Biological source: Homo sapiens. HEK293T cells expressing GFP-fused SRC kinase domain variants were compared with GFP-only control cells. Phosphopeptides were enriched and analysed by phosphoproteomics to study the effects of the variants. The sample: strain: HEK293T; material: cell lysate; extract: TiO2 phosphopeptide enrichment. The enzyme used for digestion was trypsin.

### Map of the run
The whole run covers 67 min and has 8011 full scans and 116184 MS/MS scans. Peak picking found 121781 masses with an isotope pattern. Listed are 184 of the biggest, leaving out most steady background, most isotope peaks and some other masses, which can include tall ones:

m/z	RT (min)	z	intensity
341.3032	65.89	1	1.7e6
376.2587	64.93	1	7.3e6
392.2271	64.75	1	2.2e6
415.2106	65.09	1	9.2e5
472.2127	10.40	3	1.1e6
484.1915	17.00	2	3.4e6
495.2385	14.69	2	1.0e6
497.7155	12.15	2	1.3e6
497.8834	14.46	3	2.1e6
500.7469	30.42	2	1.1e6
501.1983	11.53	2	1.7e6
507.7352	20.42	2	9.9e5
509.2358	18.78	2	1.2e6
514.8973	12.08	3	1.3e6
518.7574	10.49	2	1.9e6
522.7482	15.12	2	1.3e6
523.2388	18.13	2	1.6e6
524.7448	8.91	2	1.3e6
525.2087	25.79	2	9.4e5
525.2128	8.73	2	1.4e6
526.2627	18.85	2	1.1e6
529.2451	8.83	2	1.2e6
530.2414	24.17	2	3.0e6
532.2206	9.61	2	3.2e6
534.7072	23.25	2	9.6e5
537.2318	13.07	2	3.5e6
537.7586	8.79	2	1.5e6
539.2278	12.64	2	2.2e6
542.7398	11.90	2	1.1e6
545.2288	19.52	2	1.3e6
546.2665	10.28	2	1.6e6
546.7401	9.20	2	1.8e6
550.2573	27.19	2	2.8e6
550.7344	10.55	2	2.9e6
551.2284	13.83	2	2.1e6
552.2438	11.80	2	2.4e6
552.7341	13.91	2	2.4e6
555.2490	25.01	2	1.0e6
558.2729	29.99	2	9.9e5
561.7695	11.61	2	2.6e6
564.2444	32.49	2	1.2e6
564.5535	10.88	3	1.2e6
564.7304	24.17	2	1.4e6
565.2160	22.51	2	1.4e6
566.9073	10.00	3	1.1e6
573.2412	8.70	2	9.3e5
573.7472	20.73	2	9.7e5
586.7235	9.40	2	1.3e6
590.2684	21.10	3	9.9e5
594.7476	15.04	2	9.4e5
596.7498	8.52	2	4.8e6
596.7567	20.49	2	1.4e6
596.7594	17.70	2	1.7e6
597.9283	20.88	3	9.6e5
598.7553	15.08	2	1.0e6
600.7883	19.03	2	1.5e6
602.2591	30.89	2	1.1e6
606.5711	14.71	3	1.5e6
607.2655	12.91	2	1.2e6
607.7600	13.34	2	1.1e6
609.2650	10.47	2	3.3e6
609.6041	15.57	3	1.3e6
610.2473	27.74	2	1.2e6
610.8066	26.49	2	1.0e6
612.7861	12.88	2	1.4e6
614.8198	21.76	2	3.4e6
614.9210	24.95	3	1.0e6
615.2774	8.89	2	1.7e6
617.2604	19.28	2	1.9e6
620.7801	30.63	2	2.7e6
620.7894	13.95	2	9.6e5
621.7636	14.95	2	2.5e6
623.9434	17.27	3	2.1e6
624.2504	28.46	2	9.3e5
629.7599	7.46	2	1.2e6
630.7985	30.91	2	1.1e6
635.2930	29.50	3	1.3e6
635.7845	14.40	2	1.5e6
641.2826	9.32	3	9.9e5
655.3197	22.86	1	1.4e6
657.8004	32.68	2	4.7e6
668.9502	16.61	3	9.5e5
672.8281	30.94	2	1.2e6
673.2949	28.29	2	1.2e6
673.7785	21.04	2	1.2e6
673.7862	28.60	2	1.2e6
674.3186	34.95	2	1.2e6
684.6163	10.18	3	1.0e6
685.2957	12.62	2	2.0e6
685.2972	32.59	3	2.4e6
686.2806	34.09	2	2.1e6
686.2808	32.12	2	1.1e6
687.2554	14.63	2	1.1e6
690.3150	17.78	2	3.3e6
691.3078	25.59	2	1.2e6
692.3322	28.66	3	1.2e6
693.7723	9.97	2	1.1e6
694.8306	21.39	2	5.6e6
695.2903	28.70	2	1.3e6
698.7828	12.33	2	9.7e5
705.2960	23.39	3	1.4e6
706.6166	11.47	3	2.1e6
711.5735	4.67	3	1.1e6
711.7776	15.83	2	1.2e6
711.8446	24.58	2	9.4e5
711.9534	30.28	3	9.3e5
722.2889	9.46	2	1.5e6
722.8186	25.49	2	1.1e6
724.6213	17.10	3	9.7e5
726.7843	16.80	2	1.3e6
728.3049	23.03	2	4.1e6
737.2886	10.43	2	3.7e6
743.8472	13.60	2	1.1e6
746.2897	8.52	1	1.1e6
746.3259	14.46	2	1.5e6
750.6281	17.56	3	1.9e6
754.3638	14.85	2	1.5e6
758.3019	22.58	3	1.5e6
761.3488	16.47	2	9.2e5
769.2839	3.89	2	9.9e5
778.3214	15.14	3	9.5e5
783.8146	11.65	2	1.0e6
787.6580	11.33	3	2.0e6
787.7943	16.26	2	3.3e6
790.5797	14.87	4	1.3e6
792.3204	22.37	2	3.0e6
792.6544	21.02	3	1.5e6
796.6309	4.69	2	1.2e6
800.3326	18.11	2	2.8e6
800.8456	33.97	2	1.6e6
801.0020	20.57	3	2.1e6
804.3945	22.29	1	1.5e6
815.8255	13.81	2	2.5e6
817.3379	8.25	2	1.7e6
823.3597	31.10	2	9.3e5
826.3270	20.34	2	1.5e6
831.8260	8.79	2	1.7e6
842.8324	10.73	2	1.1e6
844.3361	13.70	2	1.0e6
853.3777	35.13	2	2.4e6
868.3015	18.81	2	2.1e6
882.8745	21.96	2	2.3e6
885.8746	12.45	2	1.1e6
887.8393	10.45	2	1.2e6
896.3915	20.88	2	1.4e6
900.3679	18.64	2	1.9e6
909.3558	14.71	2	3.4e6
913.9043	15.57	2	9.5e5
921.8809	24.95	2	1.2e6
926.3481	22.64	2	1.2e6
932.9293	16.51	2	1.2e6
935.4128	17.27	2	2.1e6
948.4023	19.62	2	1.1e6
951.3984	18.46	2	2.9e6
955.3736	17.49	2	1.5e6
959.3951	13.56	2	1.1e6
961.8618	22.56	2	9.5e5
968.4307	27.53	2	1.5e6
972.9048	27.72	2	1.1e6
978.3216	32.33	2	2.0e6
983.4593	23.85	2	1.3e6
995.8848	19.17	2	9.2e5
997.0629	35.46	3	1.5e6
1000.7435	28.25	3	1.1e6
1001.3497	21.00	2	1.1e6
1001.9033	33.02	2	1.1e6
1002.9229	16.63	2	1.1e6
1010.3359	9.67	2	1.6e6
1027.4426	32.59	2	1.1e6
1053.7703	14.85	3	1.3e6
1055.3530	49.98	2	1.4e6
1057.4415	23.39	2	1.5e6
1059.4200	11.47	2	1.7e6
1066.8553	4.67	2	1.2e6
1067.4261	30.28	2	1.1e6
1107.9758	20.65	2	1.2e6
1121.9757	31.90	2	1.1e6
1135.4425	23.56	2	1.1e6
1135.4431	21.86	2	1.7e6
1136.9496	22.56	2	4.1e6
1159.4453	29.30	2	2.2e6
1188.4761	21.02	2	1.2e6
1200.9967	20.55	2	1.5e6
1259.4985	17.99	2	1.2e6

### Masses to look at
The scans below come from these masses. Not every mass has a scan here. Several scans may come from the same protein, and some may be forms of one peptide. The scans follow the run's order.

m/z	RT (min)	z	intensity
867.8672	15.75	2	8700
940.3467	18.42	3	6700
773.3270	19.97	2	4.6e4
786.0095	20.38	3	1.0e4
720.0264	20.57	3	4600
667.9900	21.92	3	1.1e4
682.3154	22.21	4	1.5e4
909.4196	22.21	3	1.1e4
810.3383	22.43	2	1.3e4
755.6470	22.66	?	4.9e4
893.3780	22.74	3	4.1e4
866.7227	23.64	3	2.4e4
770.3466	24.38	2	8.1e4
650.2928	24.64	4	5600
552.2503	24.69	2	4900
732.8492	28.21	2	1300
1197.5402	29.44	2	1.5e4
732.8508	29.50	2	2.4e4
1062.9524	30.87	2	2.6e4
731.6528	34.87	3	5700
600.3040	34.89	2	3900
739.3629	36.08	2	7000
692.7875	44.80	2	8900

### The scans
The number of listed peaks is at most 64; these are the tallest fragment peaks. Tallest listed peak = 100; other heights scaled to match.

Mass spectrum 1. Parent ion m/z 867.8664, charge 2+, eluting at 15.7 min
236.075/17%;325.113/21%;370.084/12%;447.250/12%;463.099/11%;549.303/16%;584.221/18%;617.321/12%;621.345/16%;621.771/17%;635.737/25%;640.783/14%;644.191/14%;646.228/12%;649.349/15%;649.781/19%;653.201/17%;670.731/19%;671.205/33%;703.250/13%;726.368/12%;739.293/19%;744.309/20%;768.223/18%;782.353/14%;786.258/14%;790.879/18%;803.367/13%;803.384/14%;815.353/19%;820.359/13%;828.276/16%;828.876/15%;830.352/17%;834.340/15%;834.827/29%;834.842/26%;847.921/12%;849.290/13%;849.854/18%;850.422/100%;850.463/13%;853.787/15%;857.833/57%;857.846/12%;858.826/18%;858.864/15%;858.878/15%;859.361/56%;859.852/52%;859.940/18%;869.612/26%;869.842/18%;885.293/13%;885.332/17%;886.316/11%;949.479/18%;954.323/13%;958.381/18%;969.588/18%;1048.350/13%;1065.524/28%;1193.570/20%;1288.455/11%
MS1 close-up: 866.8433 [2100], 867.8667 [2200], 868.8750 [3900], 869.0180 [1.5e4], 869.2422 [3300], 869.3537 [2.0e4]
Likeliest peptide: GPSY[Phospho]GEDVSNTTTAQK [70%] or GPS[Phospho]YGEDVSNTTTAQK [20%]
From: Protein PML (PML, P29590)
Ions assigned for the first candidate:
447.25	y4
649.35	y6
653.20	b6-H2O
671.21	b6
768.22	b7-H2O
830.35	y15-H2O^2
850.42	y8
858.86	prec-H2O^2
859.36	prec-NH3^2
885.29	b8
949.48	y9
954.32	b9-H2O
1193.57	y11
1288.46	b12

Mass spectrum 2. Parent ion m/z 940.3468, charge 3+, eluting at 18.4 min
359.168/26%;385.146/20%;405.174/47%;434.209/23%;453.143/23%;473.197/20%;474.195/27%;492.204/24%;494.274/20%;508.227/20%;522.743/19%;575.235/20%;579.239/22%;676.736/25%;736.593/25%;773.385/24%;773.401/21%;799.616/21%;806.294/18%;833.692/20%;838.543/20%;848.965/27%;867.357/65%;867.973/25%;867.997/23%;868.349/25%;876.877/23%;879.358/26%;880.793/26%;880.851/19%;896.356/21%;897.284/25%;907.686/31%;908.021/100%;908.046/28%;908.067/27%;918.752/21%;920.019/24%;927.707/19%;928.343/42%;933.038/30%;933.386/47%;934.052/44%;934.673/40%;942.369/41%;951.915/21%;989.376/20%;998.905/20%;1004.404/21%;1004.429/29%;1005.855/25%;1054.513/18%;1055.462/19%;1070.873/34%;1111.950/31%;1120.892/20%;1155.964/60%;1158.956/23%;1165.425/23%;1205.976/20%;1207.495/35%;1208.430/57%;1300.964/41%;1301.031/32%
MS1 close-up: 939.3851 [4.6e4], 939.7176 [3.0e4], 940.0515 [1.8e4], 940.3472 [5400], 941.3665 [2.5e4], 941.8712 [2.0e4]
Likeliest peptide: AFGESSTESDEEEEEGC[Carbamidomethyl]GHT[Phospho]HC[Carbamidomethyl]VR [65%] or AFGESSTES[Phospho]DEEEEEGC[Carbamidomethyl]GHTHC[Carbamidomethyl]VR [20%]
From: E3 ubiquitin-protein ligase PPP1R11 (PPP1R11, O60927)
Ions assigned for the first candidate:
405.17	b4
474.20	b5-H2O
492.20	b5
579.24	b6
896.36	b9
907.69	prec-H3PO4^3
928.34	y7-H2O
934.67	prec-NH3^3
1005.86	y16^2
1120.89	y18^2
1158.96	y20-H3PO4^2
1300.96	y22^2

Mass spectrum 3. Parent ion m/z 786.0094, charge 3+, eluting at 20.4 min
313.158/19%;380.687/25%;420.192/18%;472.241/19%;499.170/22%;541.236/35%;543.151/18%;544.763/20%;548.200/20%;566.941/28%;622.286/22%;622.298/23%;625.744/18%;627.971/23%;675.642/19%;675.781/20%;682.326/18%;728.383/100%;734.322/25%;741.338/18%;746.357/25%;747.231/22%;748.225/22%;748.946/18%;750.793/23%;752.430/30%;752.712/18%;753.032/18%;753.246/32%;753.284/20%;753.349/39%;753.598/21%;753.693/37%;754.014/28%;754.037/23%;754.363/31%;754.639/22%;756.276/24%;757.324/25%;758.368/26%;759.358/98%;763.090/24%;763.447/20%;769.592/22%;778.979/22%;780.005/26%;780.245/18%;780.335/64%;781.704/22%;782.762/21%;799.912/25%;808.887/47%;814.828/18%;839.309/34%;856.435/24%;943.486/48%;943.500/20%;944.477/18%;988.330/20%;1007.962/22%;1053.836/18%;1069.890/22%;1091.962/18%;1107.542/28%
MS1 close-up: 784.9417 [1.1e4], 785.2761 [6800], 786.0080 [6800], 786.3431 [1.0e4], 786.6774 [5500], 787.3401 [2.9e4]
Likeliest peptide: RSS[Phospho]AGGGGEPGEGAYSQPGYHVR [50%] or RS[Phospho]SAGGGGEPGEGAYSQPGYHVR [40%]
From: Ankyrin repeat domain-containing protein 26 (ANKRD26, Q9UPS8)
Ions assigned for the first candidate:
313.16	b3-H3PO4
472.24	y8^2
541.24	b13-H3PO4^2
544.76	y9-H2O^2
625.74	b14^2
682.33	y12^2
728.38	y6
741.34	b9-H3PO4
750.79	b16^2
753.35	prec-H3PO4^3
759.36	y14^2
780.01	prec-H2O^3
780.34	prec-NH3^3
814.83	b17^2
839.31	b9
856.44	y7
943.49	y8
1007.96	y21-H3PO4^2
1091.96	y22-NH3^2

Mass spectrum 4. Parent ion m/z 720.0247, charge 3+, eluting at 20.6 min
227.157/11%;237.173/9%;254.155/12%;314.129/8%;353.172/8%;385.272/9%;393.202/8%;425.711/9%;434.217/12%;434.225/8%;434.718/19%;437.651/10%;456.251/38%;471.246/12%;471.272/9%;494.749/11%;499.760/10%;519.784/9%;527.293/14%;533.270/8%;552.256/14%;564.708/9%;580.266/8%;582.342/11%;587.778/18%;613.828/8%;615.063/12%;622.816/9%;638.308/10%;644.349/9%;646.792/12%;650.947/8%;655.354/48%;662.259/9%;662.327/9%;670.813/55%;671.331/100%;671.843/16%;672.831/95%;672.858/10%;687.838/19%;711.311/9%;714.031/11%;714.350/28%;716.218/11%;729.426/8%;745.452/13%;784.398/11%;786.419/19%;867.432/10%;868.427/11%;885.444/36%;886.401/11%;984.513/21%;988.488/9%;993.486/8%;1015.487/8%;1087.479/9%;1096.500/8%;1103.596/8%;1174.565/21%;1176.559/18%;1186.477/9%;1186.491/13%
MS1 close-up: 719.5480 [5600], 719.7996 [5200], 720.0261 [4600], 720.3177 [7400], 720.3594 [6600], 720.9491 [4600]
Likeliest peptide: RVEAAQETVADY[Phospho]QQTIKK [99%]
From: Dynactin subunit 1 (DCTN1, Q14203)
Ions assigned:
434.22	b8-H2O^2
434.72	b8-NH3^2
456.25	b4
494.75	y7^2
527.29	b5
552.26	y8^2
587.78	y9^2
655.35	b6
687.84	y11^2
714.03	prec-H2O^3
714.35	prec-NH3^3
745.45	y6
784.40	b7
867.43	b8-H2O
868.43	b8-NH3
885.44	b8
984.51	b9
988.49	y7
1174.57	y9

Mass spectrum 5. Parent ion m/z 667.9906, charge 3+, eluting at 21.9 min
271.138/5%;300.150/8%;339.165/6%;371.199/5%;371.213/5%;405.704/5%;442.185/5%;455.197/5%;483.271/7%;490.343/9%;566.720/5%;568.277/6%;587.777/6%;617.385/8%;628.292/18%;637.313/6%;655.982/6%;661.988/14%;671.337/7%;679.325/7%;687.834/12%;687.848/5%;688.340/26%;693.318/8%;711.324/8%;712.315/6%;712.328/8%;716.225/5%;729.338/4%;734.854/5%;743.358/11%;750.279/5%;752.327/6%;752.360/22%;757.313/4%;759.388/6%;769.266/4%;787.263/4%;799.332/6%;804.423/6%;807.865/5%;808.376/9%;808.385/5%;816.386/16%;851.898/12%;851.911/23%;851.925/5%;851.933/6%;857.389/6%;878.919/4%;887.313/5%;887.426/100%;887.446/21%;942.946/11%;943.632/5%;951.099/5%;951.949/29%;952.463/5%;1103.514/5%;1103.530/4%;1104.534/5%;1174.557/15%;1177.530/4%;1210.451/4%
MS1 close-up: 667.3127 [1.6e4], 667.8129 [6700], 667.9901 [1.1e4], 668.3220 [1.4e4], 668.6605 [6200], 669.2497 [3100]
Relative to scan 4, the neutral mass is about 156.10 Da lighter. Shared peaks include scan 4's y9, y9^2 and y11^2. Moved by the same mass: scan 4's b4 to 300.15 (b3 here), b5 to 371.20 (b4 here), b7 to 628.29 (b6 here), b8 to 729.34 (b7 here).
Likeliest peptide: VEAAQETVADY[Phospho]QQTIKK [99%]
From: Dynactin subunit 1 (DCTN1, Q14203)
Ions assigned:
271.14	AAQ internal
300.15	b3
371.20	b4
568.28	y14^3
587.78	y9^2
628.29	b6
637.31	y10^2
661.99	prec-H2O^3
679.33	y11-NH3^2
687.83	y11^2
711.32	b7-H2O
712.32	b7-NH3
729.34	b7
743.36	y12-H2O^2
752.36	y12^2
807.87	y13-NH3^2
816.39	y13^2
851.91	y14^2
878.92	y15-NH3^2
887.43	y15^2
942.95	y16-H2O^2
951.95	y16^2
1103.51	y8
1174.56	y9

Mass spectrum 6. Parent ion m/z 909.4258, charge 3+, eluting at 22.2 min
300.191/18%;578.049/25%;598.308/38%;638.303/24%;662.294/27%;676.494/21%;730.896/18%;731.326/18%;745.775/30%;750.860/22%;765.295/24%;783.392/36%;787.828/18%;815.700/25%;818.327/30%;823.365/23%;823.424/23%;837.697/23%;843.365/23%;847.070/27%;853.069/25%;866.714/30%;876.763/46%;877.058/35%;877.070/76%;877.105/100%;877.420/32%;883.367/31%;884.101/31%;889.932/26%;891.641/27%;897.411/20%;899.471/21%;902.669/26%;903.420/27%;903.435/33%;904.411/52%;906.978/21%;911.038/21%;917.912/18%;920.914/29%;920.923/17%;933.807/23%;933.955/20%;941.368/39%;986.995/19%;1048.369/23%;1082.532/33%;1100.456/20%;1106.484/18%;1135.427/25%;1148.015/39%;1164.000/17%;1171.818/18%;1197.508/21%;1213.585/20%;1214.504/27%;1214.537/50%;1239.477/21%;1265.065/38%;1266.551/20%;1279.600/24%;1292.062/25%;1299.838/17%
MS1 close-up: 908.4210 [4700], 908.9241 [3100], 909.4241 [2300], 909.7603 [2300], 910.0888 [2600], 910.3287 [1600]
Likeliest peptide: VVTTNY[Phospho]KPVANHQY[Phospho]NIEYERK [60%] or VVTTNY[Phospho]KPVANHQYNIEY[Phospho]ERK [30%]
From: General transcription factor IIF subunit 2 (GTF2F2, P13984)
Ions assigned for the first candidate:
300.19	b3
876.76	prec-H3PO4^3
877.11	prec-H3PO4^3 M+1
903.42	prec-H2O^3
920.92	y14^2
1082.53	b9
1106.48	y16^2
1148.02	b18^2

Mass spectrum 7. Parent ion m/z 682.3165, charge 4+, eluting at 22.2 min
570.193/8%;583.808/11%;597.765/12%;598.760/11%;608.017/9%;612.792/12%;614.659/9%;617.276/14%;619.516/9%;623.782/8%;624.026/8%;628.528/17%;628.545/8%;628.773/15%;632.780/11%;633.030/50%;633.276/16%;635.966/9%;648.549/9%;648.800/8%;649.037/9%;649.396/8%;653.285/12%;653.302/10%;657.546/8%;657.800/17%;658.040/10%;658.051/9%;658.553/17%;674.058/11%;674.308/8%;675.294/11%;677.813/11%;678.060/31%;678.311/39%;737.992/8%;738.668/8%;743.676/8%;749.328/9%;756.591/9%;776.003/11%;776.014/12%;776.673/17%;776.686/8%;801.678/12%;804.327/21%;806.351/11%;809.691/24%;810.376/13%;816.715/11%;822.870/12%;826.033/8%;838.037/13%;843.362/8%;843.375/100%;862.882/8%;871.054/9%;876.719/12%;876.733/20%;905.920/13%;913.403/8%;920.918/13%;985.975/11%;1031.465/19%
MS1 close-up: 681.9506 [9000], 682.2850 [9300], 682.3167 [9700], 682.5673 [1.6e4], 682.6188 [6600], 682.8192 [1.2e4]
Likeliest peptide: VVTTNY[Phospho]KPVANHQYNIEY[Phospho]ERK [85%] or VVT[Phospho]TNYKPVANHQYNIEY[Phospho]ERK [5%] or VVTT[Phospho]NYKPVANHQYNIEY[Phospho]ERK [5%]
From: General transcription factor IIF subunit 2 (GTF2F2, P13984)
Ions assigned for the first candidate:
597.77	y8^2
632.78	y19^4
653.29	y9-NH3^2
657.55	y20^4
657.80	y20^4 M+1
658.05	y20^4 M+2
675.29	y4
677.81	prec-H2O^4
678.06	prec-NH3^4
678.31	prec-NH3^4 M+1
737.99	y16^3
776.00	y17^3
804.33	y5
809.69	y18^3
822.87	y12^2
843.38	y19^3
920.92	y14^2
1031.47	y7

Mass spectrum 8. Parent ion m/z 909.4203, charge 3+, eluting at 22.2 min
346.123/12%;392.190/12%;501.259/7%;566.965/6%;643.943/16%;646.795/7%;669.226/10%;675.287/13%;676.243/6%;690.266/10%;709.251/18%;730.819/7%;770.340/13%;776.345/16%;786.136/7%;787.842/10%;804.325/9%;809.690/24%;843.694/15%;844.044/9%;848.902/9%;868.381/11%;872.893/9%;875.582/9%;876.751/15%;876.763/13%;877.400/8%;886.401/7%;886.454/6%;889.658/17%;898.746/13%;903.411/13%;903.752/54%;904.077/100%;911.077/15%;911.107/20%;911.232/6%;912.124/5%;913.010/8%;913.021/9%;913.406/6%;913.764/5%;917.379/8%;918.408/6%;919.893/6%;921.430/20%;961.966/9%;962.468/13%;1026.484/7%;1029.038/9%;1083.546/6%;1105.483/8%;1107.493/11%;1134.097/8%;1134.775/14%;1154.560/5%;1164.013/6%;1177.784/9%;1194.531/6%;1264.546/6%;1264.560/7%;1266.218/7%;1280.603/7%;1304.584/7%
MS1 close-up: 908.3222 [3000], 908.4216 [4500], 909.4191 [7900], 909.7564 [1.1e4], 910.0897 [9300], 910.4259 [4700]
The same neutral mass as scan 7, in a different charge state and at about the same time. The peaks in common include that scan's y4, y5 and y18^3.
Likeliest peptide: VVTTNY[Phospho]KPVANHQYNIEY[Phospho]ERK [85%] or other [15%]
From: General transcription factor IIF subunit 2 (GTF2F2, P13984)
Ions assigned:
675.29	y4
804.33	y5
809.69	y18^3
876.76	prec-H3PO4^3
886.40	b7
903.41	prec-H2O^3
903.75	prec-NH3^3
961.97	b16^2
962.47	b16^2 M+1
1026.48	b17^2
1194.53	y8
1264.56	y19^2
1304.58	y9-H2O

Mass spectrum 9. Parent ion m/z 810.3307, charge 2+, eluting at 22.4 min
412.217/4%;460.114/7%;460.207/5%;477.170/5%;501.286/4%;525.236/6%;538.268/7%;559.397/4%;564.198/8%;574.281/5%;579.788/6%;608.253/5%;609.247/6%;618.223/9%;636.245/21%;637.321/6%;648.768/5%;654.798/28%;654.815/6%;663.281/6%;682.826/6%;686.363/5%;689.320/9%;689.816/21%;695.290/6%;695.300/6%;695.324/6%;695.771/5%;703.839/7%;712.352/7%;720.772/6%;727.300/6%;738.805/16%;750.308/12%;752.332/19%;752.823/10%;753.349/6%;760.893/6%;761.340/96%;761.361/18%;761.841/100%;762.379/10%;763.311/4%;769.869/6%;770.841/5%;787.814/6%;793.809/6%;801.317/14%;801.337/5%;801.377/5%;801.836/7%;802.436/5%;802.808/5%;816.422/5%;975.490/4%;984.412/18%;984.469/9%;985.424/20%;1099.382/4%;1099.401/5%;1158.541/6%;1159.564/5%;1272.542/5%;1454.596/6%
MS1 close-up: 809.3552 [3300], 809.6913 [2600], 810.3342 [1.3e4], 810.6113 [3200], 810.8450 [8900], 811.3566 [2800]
Likeliest peptide: SGS[Phospho]PNLPHSVSSY[Phospho]K [90%] or S[Phospho]GSPNLPHSVSSY[Phospho]K [10%]
From: RNA-binding protein 20 (RBM20, Q5T481)
Ions assigned for the first candidate:
477.17	y3
538.27	b6-H3PO4
564.20	y4
618.22	b6-H2O
636.25	b6
654.80	y11^2
663.28	y5
689.32	y12-H3PO4^2
750.31	y6
761.34	prec-H3PO4^2
761.84	prec-H3PO4^2 M+1
801.32	prec-H2O^2
984.41	y8
985.42	y8 M+1

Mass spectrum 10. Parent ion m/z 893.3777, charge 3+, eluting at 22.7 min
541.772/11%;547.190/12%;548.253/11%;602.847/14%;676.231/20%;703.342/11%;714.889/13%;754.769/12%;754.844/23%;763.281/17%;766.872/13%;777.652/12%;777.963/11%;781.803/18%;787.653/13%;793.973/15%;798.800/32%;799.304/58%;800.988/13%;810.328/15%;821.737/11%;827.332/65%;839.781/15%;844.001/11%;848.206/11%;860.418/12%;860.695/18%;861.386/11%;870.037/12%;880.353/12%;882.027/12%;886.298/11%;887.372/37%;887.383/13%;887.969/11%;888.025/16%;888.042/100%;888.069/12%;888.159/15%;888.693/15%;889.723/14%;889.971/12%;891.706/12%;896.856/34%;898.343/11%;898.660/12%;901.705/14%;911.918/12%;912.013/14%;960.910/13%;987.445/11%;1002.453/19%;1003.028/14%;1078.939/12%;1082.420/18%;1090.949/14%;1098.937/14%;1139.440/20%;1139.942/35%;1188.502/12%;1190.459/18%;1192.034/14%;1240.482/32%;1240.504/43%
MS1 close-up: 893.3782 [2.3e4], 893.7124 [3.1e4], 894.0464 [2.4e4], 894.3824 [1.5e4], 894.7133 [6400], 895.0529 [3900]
Compared with scan 7, this peptide measures about 48.13 Da lighter. Moved by the same mass, divided by the ion's charge: scan 7's y12^2 to 798.80 (y11^2 here), y14^2 to 896.86 (y13^2 here), y19^3 to 827.33 (y18^3 here).
Likeliest peptide: VVTTNY[Phospho]KPVANHQY[Phospho]NIEY[Phospho]ER [99%]
From: General transcription factor IIF subunit 2 (GTF2F2, P13984)
Ions assigned:
541.77	b9^2
547.19	y3
676.23	y4
754.77	y10-NH3^2
763.28	y10^2
766.87	b13^2
798.80	y11^2
799.30	y11^2 M+1
827.33	y18^3
887.37	prec-H2O^3
896.86	y13^2
960.91	y14^2
1082.42	y15^2
1139.44	y16^2
1139.94	y16^2 M+1
1240.48	y18^2

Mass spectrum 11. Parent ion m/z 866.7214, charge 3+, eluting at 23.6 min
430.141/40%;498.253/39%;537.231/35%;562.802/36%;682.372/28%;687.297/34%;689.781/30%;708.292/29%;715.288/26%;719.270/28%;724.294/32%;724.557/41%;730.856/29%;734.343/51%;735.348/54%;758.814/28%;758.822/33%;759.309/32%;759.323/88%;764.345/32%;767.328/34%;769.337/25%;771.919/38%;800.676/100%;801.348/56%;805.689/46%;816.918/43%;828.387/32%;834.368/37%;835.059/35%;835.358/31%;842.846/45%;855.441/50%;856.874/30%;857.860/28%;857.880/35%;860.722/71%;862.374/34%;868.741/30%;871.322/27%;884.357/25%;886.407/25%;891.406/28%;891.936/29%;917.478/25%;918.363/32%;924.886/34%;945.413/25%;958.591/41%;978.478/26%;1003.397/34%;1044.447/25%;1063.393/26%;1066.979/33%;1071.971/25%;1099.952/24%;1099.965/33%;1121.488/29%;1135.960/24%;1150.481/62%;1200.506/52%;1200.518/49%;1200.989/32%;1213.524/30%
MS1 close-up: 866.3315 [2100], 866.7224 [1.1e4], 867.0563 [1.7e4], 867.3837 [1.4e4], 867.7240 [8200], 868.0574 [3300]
Likeliest peptide: VVTTNY[Phospho]KPVANHQY[Phospho]NIEYER [50%] or VVTTNY[Phospho]KPVANHQYNIEY[Phospho]ER [10%] or other [40%]
From: General transcription factor IIF subunit 2 (GTF2F2, P13984), if the peptide is right
Ions assigned for the first candidate:
498.25	b5-NH3
758.81	y11^2
759.31	y11^2 M+1
800.68	y18^3
856.87	y13^2
860.72	prec-H2O^3
886.41	b7
1200.51	y18^2

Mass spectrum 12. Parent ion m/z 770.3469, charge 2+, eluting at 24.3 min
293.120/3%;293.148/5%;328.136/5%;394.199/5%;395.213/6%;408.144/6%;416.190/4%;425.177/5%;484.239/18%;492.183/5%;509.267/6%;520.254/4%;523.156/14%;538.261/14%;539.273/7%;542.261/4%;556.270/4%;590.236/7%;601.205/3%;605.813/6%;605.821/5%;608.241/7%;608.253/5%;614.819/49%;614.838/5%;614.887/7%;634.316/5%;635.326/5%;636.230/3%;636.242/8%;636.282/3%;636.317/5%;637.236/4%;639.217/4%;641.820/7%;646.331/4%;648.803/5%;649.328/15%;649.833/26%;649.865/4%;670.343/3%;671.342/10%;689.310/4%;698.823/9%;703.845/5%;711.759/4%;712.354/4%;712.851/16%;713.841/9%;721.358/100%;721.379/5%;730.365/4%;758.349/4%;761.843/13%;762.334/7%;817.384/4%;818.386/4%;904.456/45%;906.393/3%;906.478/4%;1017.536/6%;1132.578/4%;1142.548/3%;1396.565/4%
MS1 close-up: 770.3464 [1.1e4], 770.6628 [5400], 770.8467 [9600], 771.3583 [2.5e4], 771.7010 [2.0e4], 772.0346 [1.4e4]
Against scan 9, the neutral mass is about 79.97 Da lighter. Shared peaks include that scan's b6. Moved by the same mass, divided by the ion's charge: that scan's y4 to 484.24, y6 to 670.34, y8 to 904.46, y11^2 to 614.82.
Likeliest peptide: SGS[Phospho]PNLPHSVSSYK [98%]
From: RNA-binding protein 20 (RBM20, Q5T481)
Ions assigned:
293.15	y2-NH3
425.18	b5-H3PO4
484.24	y4
492.18	S[Phospho]PNL internal
509.27	y9^2
523.16	b5
538.26	b6-H3PO4
605.81	y11-H2O^2
608.24	a6
614.82	y11^2
636.24	b6
646.33	PNLPHS internal
649.33	y12-H3PO4^2
670.34	y6
689.31	y12-H2O^2
721.36	prec-H3PO4^2
761.84	prec-NH3^2
904.46	y8
1017.54	y9

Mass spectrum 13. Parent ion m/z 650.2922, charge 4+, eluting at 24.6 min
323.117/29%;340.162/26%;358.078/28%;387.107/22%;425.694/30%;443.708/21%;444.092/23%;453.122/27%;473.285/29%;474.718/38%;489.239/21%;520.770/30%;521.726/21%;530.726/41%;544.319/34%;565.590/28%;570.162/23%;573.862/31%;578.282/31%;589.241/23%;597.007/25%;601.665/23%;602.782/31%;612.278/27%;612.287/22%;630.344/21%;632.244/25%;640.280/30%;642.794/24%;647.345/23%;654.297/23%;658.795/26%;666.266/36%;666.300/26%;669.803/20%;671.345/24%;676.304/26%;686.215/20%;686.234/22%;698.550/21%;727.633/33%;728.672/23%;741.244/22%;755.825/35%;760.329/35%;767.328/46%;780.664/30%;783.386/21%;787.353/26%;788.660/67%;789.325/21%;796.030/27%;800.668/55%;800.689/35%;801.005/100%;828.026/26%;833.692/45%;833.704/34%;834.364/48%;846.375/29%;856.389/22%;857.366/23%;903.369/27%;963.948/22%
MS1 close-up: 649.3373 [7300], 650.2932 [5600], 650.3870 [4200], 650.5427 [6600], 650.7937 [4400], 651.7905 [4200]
Likeliest peptide: VVTTNY[Phospho]KPVANHQYNIEY[Phospho]ER [60%] or VVTTNYKPVANHQY[Phospho]NIEY[Phospho]ER [20%] or other [20%]
From: General transcription factor IIF subunit 2 (GTF2F2, P13984)
Ions assigned for the first candidate:
443.71	b7^2
589.24	y8-NH3^2
666.27	y9^2
789.33	y5
800.67	y18^3
801.01	y18^3 M+1
833.69	y19^3
903.37	y6

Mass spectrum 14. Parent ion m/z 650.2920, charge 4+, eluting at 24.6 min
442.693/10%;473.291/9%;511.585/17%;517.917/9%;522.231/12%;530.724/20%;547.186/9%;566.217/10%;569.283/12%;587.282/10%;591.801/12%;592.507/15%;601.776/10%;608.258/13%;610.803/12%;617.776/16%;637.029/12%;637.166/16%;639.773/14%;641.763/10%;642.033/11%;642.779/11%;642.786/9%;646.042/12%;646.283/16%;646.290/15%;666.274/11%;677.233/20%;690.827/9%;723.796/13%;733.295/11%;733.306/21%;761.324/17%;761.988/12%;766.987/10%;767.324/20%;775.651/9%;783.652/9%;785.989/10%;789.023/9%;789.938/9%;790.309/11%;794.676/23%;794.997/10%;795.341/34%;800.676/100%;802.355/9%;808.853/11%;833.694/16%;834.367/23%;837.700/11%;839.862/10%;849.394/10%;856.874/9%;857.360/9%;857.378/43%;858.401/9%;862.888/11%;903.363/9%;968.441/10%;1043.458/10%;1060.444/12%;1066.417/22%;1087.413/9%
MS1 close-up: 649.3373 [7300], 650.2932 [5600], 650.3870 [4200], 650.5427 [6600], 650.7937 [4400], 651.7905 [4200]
Compared with scan 10, this peptide measures about 79.97 Da lighter. Shared peaks include that scan's y3. Shifted by that mass, divided by the ion's charge: that scan's y13^2 to 856.87, y18^3 to 800.68.
Likeliest peptide: VVTTNY[Phospho]KPVANHQYNIEY[Phospho]ER [80%] or other [20%]
From: General transcription factor IIF subunit 2 (GTF2F2, P13984), if the peptide is right
Ions assigned:
511.59	b13^3
547.19	y3
646.04	prec-NH3^4
646.29	prec-NH3^4 M+1
666.27	y9^2
733.31	y16^3
766.99	y17^3
767.32	y17^3 M+1
800.68	y18^3
833.69	y19^3
856.87	y13^2
903.36	y6
1066.42	y7

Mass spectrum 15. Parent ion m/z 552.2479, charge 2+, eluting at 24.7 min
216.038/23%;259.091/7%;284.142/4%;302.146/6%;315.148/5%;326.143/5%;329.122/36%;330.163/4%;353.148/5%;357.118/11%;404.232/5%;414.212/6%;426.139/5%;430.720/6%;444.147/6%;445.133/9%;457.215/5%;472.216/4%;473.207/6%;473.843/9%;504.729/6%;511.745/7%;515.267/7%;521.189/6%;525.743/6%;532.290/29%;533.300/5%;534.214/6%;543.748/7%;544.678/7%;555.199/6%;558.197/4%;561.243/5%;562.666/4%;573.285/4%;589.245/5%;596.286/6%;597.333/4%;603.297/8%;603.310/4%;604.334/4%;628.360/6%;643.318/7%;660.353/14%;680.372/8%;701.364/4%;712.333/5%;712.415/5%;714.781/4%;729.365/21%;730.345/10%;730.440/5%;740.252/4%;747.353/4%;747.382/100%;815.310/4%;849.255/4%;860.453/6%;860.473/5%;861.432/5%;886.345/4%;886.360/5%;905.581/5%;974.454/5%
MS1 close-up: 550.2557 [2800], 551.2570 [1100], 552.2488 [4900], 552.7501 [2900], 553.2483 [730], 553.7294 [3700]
Likeliest peptide: Y[Phospho]LSQQWAK [99%]
From: General transcription factor IIF subunit 2 (GTF2F2, P13984)
Ions assigned:
329.12	a2
357.12	b2
404.23	y3
426.14	b3-H2O
444.15	b3
515.27	y4-NH3
532.29	y4
643.32	y5-NH3
660.35	y5
729.37	y6-H2O
730.35	y6-NH3
747.38	y6
860.45	y7
886.35	b6

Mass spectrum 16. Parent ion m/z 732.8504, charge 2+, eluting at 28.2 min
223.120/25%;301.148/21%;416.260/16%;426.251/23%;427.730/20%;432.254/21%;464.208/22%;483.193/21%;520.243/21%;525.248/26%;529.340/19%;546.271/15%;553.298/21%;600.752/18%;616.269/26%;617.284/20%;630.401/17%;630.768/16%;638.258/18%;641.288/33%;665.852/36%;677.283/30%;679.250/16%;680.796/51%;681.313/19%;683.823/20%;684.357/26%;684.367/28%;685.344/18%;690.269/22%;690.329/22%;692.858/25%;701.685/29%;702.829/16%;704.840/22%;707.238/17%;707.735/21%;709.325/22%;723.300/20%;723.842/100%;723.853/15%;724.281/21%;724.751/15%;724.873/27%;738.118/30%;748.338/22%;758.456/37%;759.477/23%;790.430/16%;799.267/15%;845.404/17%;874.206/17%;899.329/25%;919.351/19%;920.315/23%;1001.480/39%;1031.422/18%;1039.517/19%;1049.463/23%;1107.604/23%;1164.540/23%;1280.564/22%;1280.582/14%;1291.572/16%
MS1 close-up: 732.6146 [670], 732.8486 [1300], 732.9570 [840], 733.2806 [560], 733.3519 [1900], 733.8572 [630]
Likeliest peptide: GKDYY[Phospho]QTLGLAR [98%]
From: DnaJ homolog subfamily B member 1 (DNAJB1, P25685)
Ions assigned:
301.15	b3
416.26	y4
464.21	b4
529.34	y5
630.40	y6
679.25	a5
707.24	b5
723.84	prec-H2O^2
758.46	y7
1001.48	y8
1031.42	b8-H2O
1164.54	y9

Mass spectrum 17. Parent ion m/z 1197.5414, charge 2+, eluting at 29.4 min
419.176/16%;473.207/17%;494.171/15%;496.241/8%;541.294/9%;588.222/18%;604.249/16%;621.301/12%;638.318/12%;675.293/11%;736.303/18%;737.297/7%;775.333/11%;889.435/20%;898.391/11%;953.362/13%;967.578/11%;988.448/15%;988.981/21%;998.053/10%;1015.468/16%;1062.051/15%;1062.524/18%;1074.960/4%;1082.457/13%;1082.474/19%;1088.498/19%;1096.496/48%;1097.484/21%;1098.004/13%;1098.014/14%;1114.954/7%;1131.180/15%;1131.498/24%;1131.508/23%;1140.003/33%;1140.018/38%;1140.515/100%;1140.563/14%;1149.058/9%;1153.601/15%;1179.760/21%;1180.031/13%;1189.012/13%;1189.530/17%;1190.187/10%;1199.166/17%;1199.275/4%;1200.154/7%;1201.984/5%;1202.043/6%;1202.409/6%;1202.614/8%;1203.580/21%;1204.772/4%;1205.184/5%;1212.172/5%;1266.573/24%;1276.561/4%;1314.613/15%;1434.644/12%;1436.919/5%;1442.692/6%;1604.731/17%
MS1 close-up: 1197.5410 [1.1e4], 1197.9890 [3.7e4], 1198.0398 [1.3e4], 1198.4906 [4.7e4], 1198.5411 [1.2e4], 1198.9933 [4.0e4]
Likeliest peptide: VGDST[Phospho]PVSEKPVSAAVDANASESP [50%] or VGDS[Phospho]TPVSEKPVSAAVDANASESP [25%] or VGDSTPVS[Phospho]EKPVSAAVDANASESP [15%]
From: Golgi reassembly-stacking protein 2 (GORASP2, Q9H8Y8)
Ions assigned for the first candidate:
419.18	y4
541.29	PVSEK internal
604.25	y6
638.32	b7-H3PO4
675.29	y7
736.30	b7
988.45	b20^2
1096.50	b22^2
1131.50	b23-NH3^2
1140.00	b23^2
1189.01	prec-NH3^2
1276.56	b12
1314.61	y14
1434.64	b14
1442.69	y15
1604.73	b16

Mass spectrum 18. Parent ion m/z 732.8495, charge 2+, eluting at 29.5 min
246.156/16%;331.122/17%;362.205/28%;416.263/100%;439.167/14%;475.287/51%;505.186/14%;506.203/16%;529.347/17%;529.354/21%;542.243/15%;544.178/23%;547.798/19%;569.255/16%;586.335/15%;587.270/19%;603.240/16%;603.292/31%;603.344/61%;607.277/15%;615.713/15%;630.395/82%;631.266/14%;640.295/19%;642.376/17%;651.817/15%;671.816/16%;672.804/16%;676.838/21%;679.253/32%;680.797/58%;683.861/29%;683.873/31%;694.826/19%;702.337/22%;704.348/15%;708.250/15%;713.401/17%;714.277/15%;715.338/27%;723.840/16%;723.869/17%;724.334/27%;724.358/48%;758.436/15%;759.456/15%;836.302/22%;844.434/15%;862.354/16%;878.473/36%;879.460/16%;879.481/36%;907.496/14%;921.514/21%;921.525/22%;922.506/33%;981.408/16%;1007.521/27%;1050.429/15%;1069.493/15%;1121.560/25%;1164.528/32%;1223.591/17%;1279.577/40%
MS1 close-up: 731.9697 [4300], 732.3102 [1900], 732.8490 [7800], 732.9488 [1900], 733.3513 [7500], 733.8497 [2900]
Same precursor as scan 16. A modification may sit on another residue here, which would move the fragments between the two sites. Recurring here: that scan's y4, y5, y6 and y9.
Likeliest peptide: GKDY[Phospho]YQTLGLAR [99%]
From: DnaJ homolog subfamily B member 1 (DNAJB1, P25685)
Ions assigned:
246.16	y2
416.26	y4
529.35	y5
544.18	b4
630.40	y6
640.30	y10^2
683.86	prec-H3PO4^2
704.35	y11^2
723.84	prec-H2O^2
724.33	prec-NH3^2
921.51	y8
1164.53	y9
1279.58	y10

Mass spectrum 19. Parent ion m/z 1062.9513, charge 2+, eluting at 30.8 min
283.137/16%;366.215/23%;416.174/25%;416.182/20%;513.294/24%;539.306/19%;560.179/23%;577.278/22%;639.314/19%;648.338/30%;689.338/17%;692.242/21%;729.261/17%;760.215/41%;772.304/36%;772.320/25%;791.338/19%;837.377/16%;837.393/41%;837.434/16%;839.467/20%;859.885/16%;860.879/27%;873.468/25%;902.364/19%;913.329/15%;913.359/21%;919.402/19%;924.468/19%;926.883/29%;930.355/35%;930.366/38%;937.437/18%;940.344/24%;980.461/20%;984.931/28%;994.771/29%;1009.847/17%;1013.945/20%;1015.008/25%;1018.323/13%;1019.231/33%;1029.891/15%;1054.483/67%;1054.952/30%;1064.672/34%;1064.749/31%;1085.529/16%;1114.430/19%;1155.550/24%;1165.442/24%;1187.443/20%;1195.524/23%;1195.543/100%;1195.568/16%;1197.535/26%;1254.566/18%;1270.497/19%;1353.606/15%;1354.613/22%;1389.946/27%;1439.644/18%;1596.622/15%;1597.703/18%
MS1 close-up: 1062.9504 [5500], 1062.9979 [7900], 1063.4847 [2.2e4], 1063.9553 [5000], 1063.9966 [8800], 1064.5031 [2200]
Likeliest peptide: ASEQIY[Phospho]GTPSSSPYEC[Carbamidomethyl]LR [90%]
From: Dynactin subunit 1 (DCTN1, Q14203)
Ions assigned:
416.17	b4
577.28	y4
772.30	b6
837.39	y6
902.36	a8
913.33	b8-NH3
919.40	y15^2
930.36	b8
1013.95	prec-H3PO4^2
1114.43	b10
1195.54	y10
1270.50	b12-H2O
1353.61	y12
1354.61	y12 M+1
1596.62	y13

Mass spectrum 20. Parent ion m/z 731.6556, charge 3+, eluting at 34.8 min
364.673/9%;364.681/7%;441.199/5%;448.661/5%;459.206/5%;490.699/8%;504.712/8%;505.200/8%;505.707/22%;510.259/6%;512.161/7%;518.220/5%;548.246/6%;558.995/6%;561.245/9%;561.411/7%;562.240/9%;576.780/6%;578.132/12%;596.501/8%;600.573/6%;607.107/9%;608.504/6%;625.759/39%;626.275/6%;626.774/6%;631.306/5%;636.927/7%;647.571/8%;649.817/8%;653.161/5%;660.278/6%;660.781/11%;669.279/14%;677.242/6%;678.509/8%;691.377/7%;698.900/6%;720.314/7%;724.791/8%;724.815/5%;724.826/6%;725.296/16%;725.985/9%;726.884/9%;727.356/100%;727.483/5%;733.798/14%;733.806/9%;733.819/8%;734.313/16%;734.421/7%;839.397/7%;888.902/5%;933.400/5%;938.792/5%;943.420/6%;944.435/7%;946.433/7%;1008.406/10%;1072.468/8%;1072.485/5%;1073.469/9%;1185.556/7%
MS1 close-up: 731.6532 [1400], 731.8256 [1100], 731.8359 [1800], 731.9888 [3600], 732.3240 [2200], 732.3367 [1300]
Likeliest peptide: Y[Phospho]RHDENILESEPIVY[Phospho]R [90%]
From: Enhancer of mRNA-decapping protein 3 (EDC3, Q96F86)
Ions assigned:
459.21	LESE internal
561.25	b8^2
625.76	b9^2
649.82	y10^2
660.28	b10-H2O^2
669.28	b10^2
724.79	b11-H2O^2
725.30	b11-NH3^2
725.99	prec-NH3^3
727.36	y5
733.80	b11^2
888.90	y14-NH3^2
943.42	y7
1008.41	b7
1072.47	y8
1073.47	y8 M+1
1185.56	y9

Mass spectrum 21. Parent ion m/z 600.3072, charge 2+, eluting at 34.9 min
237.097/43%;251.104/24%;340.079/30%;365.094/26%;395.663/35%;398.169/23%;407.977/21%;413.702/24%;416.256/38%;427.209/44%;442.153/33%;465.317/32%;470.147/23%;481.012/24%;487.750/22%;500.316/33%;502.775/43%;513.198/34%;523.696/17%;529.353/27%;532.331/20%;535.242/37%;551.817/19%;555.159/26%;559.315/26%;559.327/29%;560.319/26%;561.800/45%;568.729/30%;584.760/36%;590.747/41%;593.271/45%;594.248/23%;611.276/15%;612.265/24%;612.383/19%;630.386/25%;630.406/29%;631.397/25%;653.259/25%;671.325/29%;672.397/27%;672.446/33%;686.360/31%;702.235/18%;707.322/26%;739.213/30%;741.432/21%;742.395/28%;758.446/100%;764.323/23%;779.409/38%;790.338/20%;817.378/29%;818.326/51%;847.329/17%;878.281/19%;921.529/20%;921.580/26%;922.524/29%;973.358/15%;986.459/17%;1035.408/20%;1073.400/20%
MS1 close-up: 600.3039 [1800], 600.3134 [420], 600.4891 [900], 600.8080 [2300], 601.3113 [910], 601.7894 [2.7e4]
Against scan 18, this peptide measures about 265.08 Da lighter. The peaks in common include that scan's y4, y5, y6 and y8.
Likeliest peptide: DYYQTLGLAR [99%]
From: DnaJ homolog subfamily B member 1 (DNAJB1, P25685)
Ions assigned:
251.10	a2
416.26	y4
442.15	b3
529.35	y5
612.38	y6-H2O
630.39	y6
653.26	b5-H2O
741.43	y7-NH3
758.45	y7
921.53	y8

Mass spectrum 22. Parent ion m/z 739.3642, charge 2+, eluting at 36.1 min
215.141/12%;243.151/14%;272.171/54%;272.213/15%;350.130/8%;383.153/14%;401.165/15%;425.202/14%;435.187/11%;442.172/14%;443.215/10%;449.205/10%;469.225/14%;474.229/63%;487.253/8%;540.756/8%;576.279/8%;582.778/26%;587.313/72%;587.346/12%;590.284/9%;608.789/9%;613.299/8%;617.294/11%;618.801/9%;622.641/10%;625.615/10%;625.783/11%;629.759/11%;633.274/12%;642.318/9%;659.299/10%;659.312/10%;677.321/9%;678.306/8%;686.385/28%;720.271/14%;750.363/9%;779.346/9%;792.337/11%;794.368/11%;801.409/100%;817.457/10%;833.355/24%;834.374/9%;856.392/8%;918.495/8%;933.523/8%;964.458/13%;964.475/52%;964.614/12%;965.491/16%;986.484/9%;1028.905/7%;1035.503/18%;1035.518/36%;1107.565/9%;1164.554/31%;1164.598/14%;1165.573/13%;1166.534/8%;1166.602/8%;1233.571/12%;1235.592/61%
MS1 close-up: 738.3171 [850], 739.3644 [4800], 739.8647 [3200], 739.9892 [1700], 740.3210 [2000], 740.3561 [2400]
Likeliest peptide: EIAEAYDVLSDPR [99%]
From: DnaJ homolog subfamily B member 1 (DNAJB1, P25685)
Ions assigned:
215.14	a2
272.17	y2
425.20	b4-H2O
435.19	AEAY internal
443.22	b4
449.21	AYDV internal
474.23	y4
582.78	y10^2
587.31	y5
659.30	b6-H2O
677.32	b6
686.39	y6
792.34	b7
801.41	y7
964.48	y8
986.48	b9-H2O
1035.50	y9
1164.55	y10
1235.59	y11

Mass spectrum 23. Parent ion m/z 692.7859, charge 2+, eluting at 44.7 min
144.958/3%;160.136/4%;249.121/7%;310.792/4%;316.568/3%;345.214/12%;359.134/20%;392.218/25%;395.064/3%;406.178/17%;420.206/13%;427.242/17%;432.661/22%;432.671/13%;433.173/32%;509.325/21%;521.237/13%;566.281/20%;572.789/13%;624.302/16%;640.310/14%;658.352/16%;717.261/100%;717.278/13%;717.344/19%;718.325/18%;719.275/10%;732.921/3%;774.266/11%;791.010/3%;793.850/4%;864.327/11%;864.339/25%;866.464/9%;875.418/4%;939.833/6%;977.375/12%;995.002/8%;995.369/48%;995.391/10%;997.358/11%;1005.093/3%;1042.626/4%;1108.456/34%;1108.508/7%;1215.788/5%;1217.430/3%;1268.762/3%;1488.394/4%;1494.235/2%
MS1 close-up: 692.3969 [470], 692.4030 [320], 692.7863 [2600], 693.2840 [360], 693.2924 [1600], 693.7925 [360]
Likeliest peptide: EFIMFPY[Phospho]DSR [90%]
From: Protein TASOR (TASOR, Q9UK61)
Ions assigned:
249.12	a2
359.13	y5^2
432.67	y6^2
521.24	b4
717.26	y5
864.33	y6
995.37	y7
1108.46	y8

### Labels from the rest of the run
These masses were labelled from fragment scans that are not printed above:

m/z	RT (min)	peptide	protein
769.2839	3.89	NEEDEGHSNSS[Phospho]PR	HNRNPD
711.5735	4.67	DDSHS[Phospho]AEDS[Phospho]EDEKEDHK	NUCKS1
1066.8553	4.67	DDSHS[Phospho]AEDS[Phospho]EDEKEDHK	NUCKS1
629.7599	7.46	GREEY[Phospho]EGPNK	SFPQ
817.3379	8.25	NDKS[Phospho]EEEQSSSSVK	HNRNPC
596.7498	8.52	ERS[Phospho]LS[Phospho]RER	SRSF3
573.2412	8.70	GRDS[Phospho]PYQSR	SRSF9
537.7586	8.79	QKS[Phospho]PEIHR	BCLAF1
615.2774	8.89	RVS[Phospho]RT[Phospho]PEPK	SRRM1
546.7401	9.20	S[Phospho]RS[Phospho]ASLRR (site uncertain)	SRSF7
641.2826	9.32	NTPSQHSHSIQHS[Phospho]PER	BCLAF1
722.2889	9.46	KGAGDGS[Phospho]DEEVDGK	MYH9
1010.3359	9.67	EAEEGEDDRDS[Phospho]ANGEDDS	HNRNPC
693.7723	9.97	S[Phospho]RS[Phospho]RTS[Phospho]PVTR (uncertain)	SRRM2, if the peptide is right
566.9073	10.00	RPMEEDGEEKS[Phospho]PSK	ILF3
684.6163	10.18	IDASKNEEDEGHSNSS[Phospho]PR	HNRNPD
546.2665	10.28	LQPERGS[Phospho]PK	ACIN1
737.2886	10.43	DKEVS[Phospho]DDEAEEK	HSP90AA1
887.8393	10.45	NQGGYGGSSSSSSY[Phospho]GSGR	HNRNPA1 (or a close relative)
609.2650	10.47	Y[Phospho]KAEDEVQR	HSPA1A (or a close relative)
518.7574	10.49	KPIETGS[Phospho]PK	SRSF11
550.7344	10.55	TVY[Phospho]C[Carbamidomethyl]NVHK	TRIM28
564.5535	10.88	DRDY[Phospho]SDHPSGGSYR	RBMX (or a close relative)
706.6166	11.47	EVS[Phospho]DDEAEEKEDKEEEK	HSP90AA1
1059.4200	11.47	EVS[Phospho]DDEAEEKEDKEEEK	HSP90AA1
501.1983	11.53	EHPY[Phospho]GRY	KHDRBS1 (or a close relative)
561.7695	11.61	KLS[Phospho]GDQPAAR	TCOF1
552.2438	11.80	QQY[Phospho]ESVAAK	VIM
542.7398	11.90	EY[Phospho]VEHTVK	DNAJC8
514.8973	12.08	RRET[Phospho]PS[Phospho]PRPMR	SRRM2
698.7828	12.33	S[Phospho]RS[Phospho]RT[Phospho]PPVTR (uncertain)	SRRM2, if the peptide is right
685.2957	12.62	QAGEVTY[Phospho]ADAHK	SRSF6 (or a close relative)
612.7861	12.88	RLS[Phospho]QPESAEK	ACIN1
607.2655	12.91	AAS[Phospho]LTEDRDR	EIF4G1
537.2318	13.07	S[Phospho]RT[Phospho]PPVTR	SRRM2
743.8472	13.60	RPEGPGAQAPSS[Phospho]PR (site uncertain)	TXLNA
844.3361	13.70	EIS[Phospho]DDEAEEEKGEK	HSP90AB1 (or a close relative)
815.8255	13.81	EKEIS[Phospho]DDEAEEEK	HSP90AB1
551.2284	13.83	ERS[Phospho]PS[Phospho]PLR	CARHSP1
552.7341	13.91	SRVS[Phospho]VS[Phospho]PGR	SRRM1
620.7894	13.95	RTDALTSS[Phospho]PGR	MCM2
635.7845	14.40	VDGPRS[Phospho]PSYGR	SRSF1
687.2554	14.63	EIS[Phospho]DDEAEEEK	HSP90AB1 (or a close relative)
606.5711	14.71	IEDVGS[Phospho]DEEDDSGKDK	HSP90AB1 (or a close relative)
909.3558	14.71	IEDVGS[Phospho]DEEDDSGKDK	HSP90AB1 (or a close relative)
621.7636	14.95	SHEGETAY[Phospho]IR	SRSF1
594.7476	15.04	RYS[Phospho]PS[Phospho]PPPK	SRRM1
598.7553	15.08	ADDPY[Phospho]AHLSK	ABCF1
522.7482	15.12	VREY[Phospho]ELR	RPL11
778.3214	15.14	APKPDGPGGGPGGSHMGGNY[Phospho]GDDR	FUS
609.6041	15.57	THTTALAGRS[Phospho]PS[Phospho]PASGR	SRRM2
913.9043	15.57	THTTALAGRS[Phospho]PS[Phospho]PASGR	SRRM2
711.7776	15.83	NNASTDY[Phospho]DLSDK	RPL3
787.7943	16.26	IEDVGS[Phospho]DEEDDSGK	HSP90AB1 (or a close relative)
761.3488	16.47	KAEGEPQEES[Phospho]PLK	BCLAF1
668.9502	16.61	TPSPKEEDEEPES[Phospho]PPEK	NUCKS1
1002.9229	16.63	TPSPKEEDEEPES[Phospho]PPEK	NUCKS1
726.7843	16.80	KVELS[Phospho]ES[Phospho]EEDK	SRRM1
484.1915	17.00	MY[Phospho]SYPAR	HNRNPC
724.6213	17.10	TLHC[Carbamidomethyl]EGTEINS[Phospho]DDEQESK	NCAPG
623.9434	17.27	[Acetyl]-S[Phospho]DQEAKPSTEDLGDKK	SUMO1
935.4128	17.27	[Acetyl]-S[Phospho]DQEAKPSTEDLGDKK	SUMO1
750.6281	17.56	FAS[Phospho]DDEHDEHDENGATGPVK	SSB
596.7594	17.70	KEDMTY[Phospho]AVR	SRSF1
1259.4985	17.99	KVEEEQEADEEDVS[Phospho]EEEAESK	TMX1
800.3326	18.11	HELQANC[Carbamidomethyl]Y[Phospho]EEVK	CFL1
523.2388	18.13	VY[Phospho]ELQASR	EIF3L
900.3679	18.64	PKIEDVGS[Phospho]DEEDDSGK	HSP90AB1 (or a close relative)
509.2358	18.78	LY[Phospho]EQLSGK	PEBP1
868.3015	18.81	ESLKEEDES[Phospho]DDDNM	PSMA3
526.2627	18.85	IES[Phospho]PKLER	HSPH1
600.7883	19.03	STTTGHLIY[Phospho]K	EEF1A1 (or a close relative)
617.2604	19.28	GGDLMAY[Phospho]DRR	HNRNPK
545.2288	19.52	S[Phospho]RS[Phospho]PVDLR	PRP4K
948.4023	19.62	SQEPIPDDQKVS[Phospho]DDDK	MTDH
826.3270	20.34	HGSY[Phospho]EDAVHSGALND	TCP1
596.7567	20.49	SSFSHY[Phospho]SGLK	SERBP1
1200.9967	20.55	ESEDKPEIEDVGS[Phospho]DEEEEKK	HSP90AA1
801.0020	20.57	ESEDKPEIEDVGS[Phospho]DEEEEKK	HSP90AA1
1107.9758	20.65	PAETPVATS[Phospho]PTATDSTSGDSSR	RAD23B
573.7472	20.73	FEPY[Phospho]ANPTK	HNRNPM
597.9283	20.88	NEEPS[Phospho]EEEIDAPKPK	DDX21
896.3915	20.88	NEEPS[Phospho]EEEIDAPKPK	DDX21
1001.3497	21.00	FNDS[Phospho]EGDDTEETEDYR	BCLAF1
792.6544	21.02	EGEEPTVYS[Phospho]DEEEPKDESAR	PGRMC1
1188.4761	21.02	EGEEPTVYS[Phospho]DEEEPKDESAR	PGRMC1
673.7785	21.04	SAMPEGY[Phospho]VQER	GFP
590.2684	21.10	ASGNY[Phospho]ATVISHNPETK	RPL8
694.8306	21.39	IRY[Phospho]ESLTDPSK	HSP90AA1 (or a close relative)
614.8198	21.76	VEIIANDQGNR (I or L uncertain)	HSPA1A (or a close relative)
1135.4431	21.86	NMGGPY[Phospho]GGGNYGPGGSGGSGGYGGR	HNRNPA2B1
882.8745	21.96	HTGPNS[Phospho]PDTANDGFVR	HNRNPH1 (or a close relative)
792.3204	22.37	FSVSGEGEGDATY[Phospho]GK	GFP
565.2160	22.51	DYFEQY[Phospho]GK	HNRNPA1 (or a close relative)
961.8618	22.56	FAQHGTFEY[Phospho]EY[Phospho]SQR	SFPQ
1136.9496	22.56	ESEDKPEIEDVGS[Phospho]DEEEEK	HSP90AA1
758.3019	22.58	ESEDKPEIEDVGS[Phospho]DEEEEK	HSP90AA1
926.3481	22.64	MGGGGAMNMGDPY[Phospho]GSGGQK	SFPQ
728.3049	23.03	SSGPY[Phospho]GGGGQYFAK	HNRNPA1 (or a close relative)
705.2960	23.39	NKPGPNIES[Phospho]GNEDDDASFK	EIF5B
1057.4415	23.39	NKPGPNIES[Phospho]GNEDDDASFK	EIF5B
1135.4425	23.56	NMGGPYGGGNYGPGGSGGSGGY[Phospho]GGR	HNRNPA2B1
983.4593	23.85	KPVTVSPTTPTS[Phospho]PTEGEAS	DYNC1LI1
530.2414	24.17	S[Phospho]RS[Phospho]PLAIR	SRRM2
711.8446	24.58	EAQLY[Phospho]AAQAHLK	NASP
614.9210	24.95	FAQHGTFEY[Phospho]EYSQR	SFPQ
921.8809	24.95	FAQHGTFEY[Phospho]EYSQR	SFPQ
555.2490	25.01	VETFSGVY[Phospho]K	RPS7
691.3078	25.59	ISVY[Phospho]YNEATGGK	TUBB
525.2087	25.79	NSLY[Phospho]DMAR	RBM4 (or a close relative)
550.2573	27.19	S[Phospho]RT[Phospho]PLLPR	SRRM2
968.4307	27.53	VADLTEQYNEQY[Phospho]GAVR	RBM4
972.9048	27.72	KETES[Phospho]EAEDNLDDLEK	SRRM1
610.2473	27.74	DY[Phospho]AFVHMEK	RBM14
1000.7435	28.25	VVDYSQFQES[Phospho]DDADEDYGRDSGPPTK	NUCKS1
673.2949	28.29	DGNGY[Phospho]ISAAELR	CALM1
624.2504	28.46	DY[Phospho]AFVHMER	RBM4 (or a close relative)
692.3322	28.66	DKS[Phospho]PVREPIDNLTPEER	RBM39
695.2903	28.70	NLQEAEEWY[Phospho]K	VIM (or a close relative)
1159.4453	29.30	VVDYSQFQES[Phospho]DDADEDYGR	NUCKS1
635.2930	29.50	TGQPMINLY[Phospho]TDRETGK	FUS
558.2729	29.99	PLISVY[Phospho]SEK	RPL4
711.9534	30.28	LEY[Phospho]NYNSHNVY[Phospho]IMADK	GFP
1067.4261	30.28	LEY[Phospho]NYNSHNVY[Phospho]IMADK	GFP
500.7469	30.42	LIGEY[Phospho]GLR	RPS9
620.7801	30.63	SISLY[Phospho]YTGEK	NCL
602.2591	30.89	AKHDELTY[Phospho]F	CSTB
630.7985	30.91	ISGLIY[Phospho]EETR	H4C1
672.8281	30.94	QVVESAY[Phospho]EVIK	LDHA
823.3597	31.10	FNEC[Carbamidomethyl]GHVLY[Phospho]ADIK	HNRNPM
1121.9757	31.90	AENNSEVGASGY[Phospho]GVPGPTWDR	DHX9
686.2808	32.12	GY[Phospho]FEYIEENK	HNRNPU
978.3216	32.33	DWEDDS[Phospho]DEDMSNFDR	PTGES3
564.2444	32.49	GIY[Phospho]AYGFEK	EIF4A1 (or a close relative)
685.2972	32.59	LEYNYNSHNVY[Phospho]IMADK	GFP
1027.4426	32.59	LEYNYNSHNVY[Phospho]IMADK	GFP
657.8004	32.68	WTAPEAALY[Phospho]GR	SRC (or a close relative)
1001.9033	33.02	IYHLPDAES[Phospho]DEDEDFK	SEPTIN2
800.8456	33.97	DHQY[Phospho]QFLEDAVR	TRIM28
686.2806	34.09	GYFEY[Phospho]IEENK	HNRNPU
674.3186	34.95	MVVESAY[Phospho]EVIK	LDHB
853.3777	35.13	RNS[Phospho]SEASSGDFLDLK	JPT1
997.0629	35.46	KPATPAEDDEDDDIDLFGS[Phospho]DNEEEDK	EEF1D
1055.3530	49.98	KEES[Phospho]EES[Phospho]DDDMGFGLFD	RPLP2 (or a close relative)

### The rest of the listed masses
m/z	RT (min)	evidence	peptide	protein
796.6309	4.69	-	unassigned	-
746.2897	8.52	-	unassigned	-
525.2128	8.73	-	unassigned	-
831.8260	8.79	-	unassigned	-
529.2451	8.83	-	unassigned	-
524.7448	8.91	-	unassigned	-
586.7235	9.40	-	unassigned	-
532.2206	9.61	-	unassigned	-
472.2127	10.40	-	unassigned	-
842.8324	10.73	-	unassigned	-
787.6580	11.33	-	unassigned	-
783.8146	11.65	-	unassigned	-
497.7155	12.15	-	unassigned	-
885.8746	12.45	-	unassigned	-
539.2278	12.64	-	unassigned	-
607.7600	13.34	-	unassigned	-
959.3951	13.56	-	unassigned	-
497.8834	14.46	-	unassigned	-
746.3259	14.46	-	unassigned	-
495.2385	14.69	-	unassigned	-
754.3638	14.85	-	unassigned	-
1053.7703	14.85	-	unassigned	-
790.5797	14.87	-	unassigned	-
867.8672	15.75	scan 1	GPSY[Phospho]GEDVSNTTTAQK (site uncertain)	PML
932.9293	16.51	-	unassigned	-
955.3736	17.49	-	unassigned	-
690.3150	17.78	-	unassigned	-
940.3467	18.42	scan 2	AFGESSTESDEEEEEGC[Carbamidomethyl]GHT[Phospho]HC[Carbamidomethyl]VR (site uncertain)	PPP1R11
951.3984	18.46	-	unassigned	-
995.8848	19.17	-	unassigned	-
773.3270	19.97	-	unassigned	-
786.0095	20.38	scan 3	RSS[Phospho]AGGGGEPGEGAYSQPGYHVR (site uncertain)	ANKRD26
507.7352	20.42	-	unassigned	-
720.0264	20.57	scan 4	RVEAAQETVADY[Phospho]QQTIKK	DCTN1
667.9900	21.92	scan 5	VEAAQETVADY[Phospho]QQTIKK	DCTN1
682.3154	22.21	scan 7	VVTTNY[Phospho]KPVANHQYNIEY[Phospho]ERK (site uncertain)	GTF2F2
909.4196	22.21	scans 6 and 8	VVTTNY[Phospho]KPVANHQYNIEY[Phospho]ERK	GTF2F2
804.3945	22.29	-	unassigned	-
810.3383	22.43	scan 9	SGS[Phospho]PNLPHSVSSY[Phospho]K (site uncertain)	RBM20
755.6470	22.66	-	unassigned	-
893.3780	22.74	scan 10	VVTTNY[Phospho]KPVANHQY[Phospho]NIEY[Phospho]ER	GTF2F2
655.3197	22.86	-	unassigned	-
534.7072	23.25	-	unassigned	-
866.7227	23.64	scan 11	VVTTNY[Phospho]KPVANHQY[Phospho]NIEYER (only a guess)	GTF2F2, if the peptide is right
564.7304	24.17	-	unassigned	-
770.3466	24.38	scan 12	SGS[Phospho]PNLPHSVSSYK	RBM20
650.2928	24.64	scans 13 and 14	VVTTNY[Phospho]KPVANHQYNIEY[Phospho]ER (uncertain)	GTF2F2, if the peptide is right
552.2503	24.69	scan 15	Y[Phospho]LSQQWAK	GTF2F2
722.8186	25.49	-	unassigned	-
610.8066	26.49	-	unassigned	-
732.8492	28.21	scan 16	GKDYY[Phospho]QTLGLAR	DNAJB1
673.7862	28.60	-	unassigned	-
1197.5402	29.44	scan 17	VGDST[Phospho]PVSEKPVSAAVDANASESP (site uncertain)	GORASP2
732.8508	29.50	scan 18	GKDY[Phospho]YQTLGLAR	DNAJB1
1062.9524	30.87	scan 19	ASEQIY[Phospho]GTPSSSPYEC[Carbamidomethyl]LR	DCTN1
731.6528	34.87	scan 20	Y[Phospho]RHDENILESEPIVY[Phospho]R	EDC3
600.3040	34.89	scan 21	DYYQTLGLAR	DNAJB1
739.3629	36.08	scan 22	EIAEAYDVLSDPR	DNAJB1
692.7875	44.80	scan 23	EFIMFPY[Phospho]DSR	TASOR
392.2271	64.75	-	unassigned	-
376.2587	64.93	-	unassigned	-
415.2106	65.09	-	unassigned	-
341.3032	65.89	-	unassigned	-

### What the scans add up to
- Scans 4, 5 and 19: 3 peptides of Dynactin subunit 1 (DCTN1, Q14203). These scans cover residues 502-519 and 873-890 of its 1278 residues.
- Scans 6, 7, 8, 10, 13 and 15: 3 peptides of General transcription factor IIF subunit 2 (GTF2F2, P13984). These scans cover residues 26-33 and 148-168 of its 249 residues. Scans 11 and 14 may belong here too.
- Scans 16, 18, 21 and 22: 3 peptides of DnaJ homolog subfamily B member 1 (DNAJB1, P25685). These scans cover residues 2-13 and 47-59 of its 340 residues.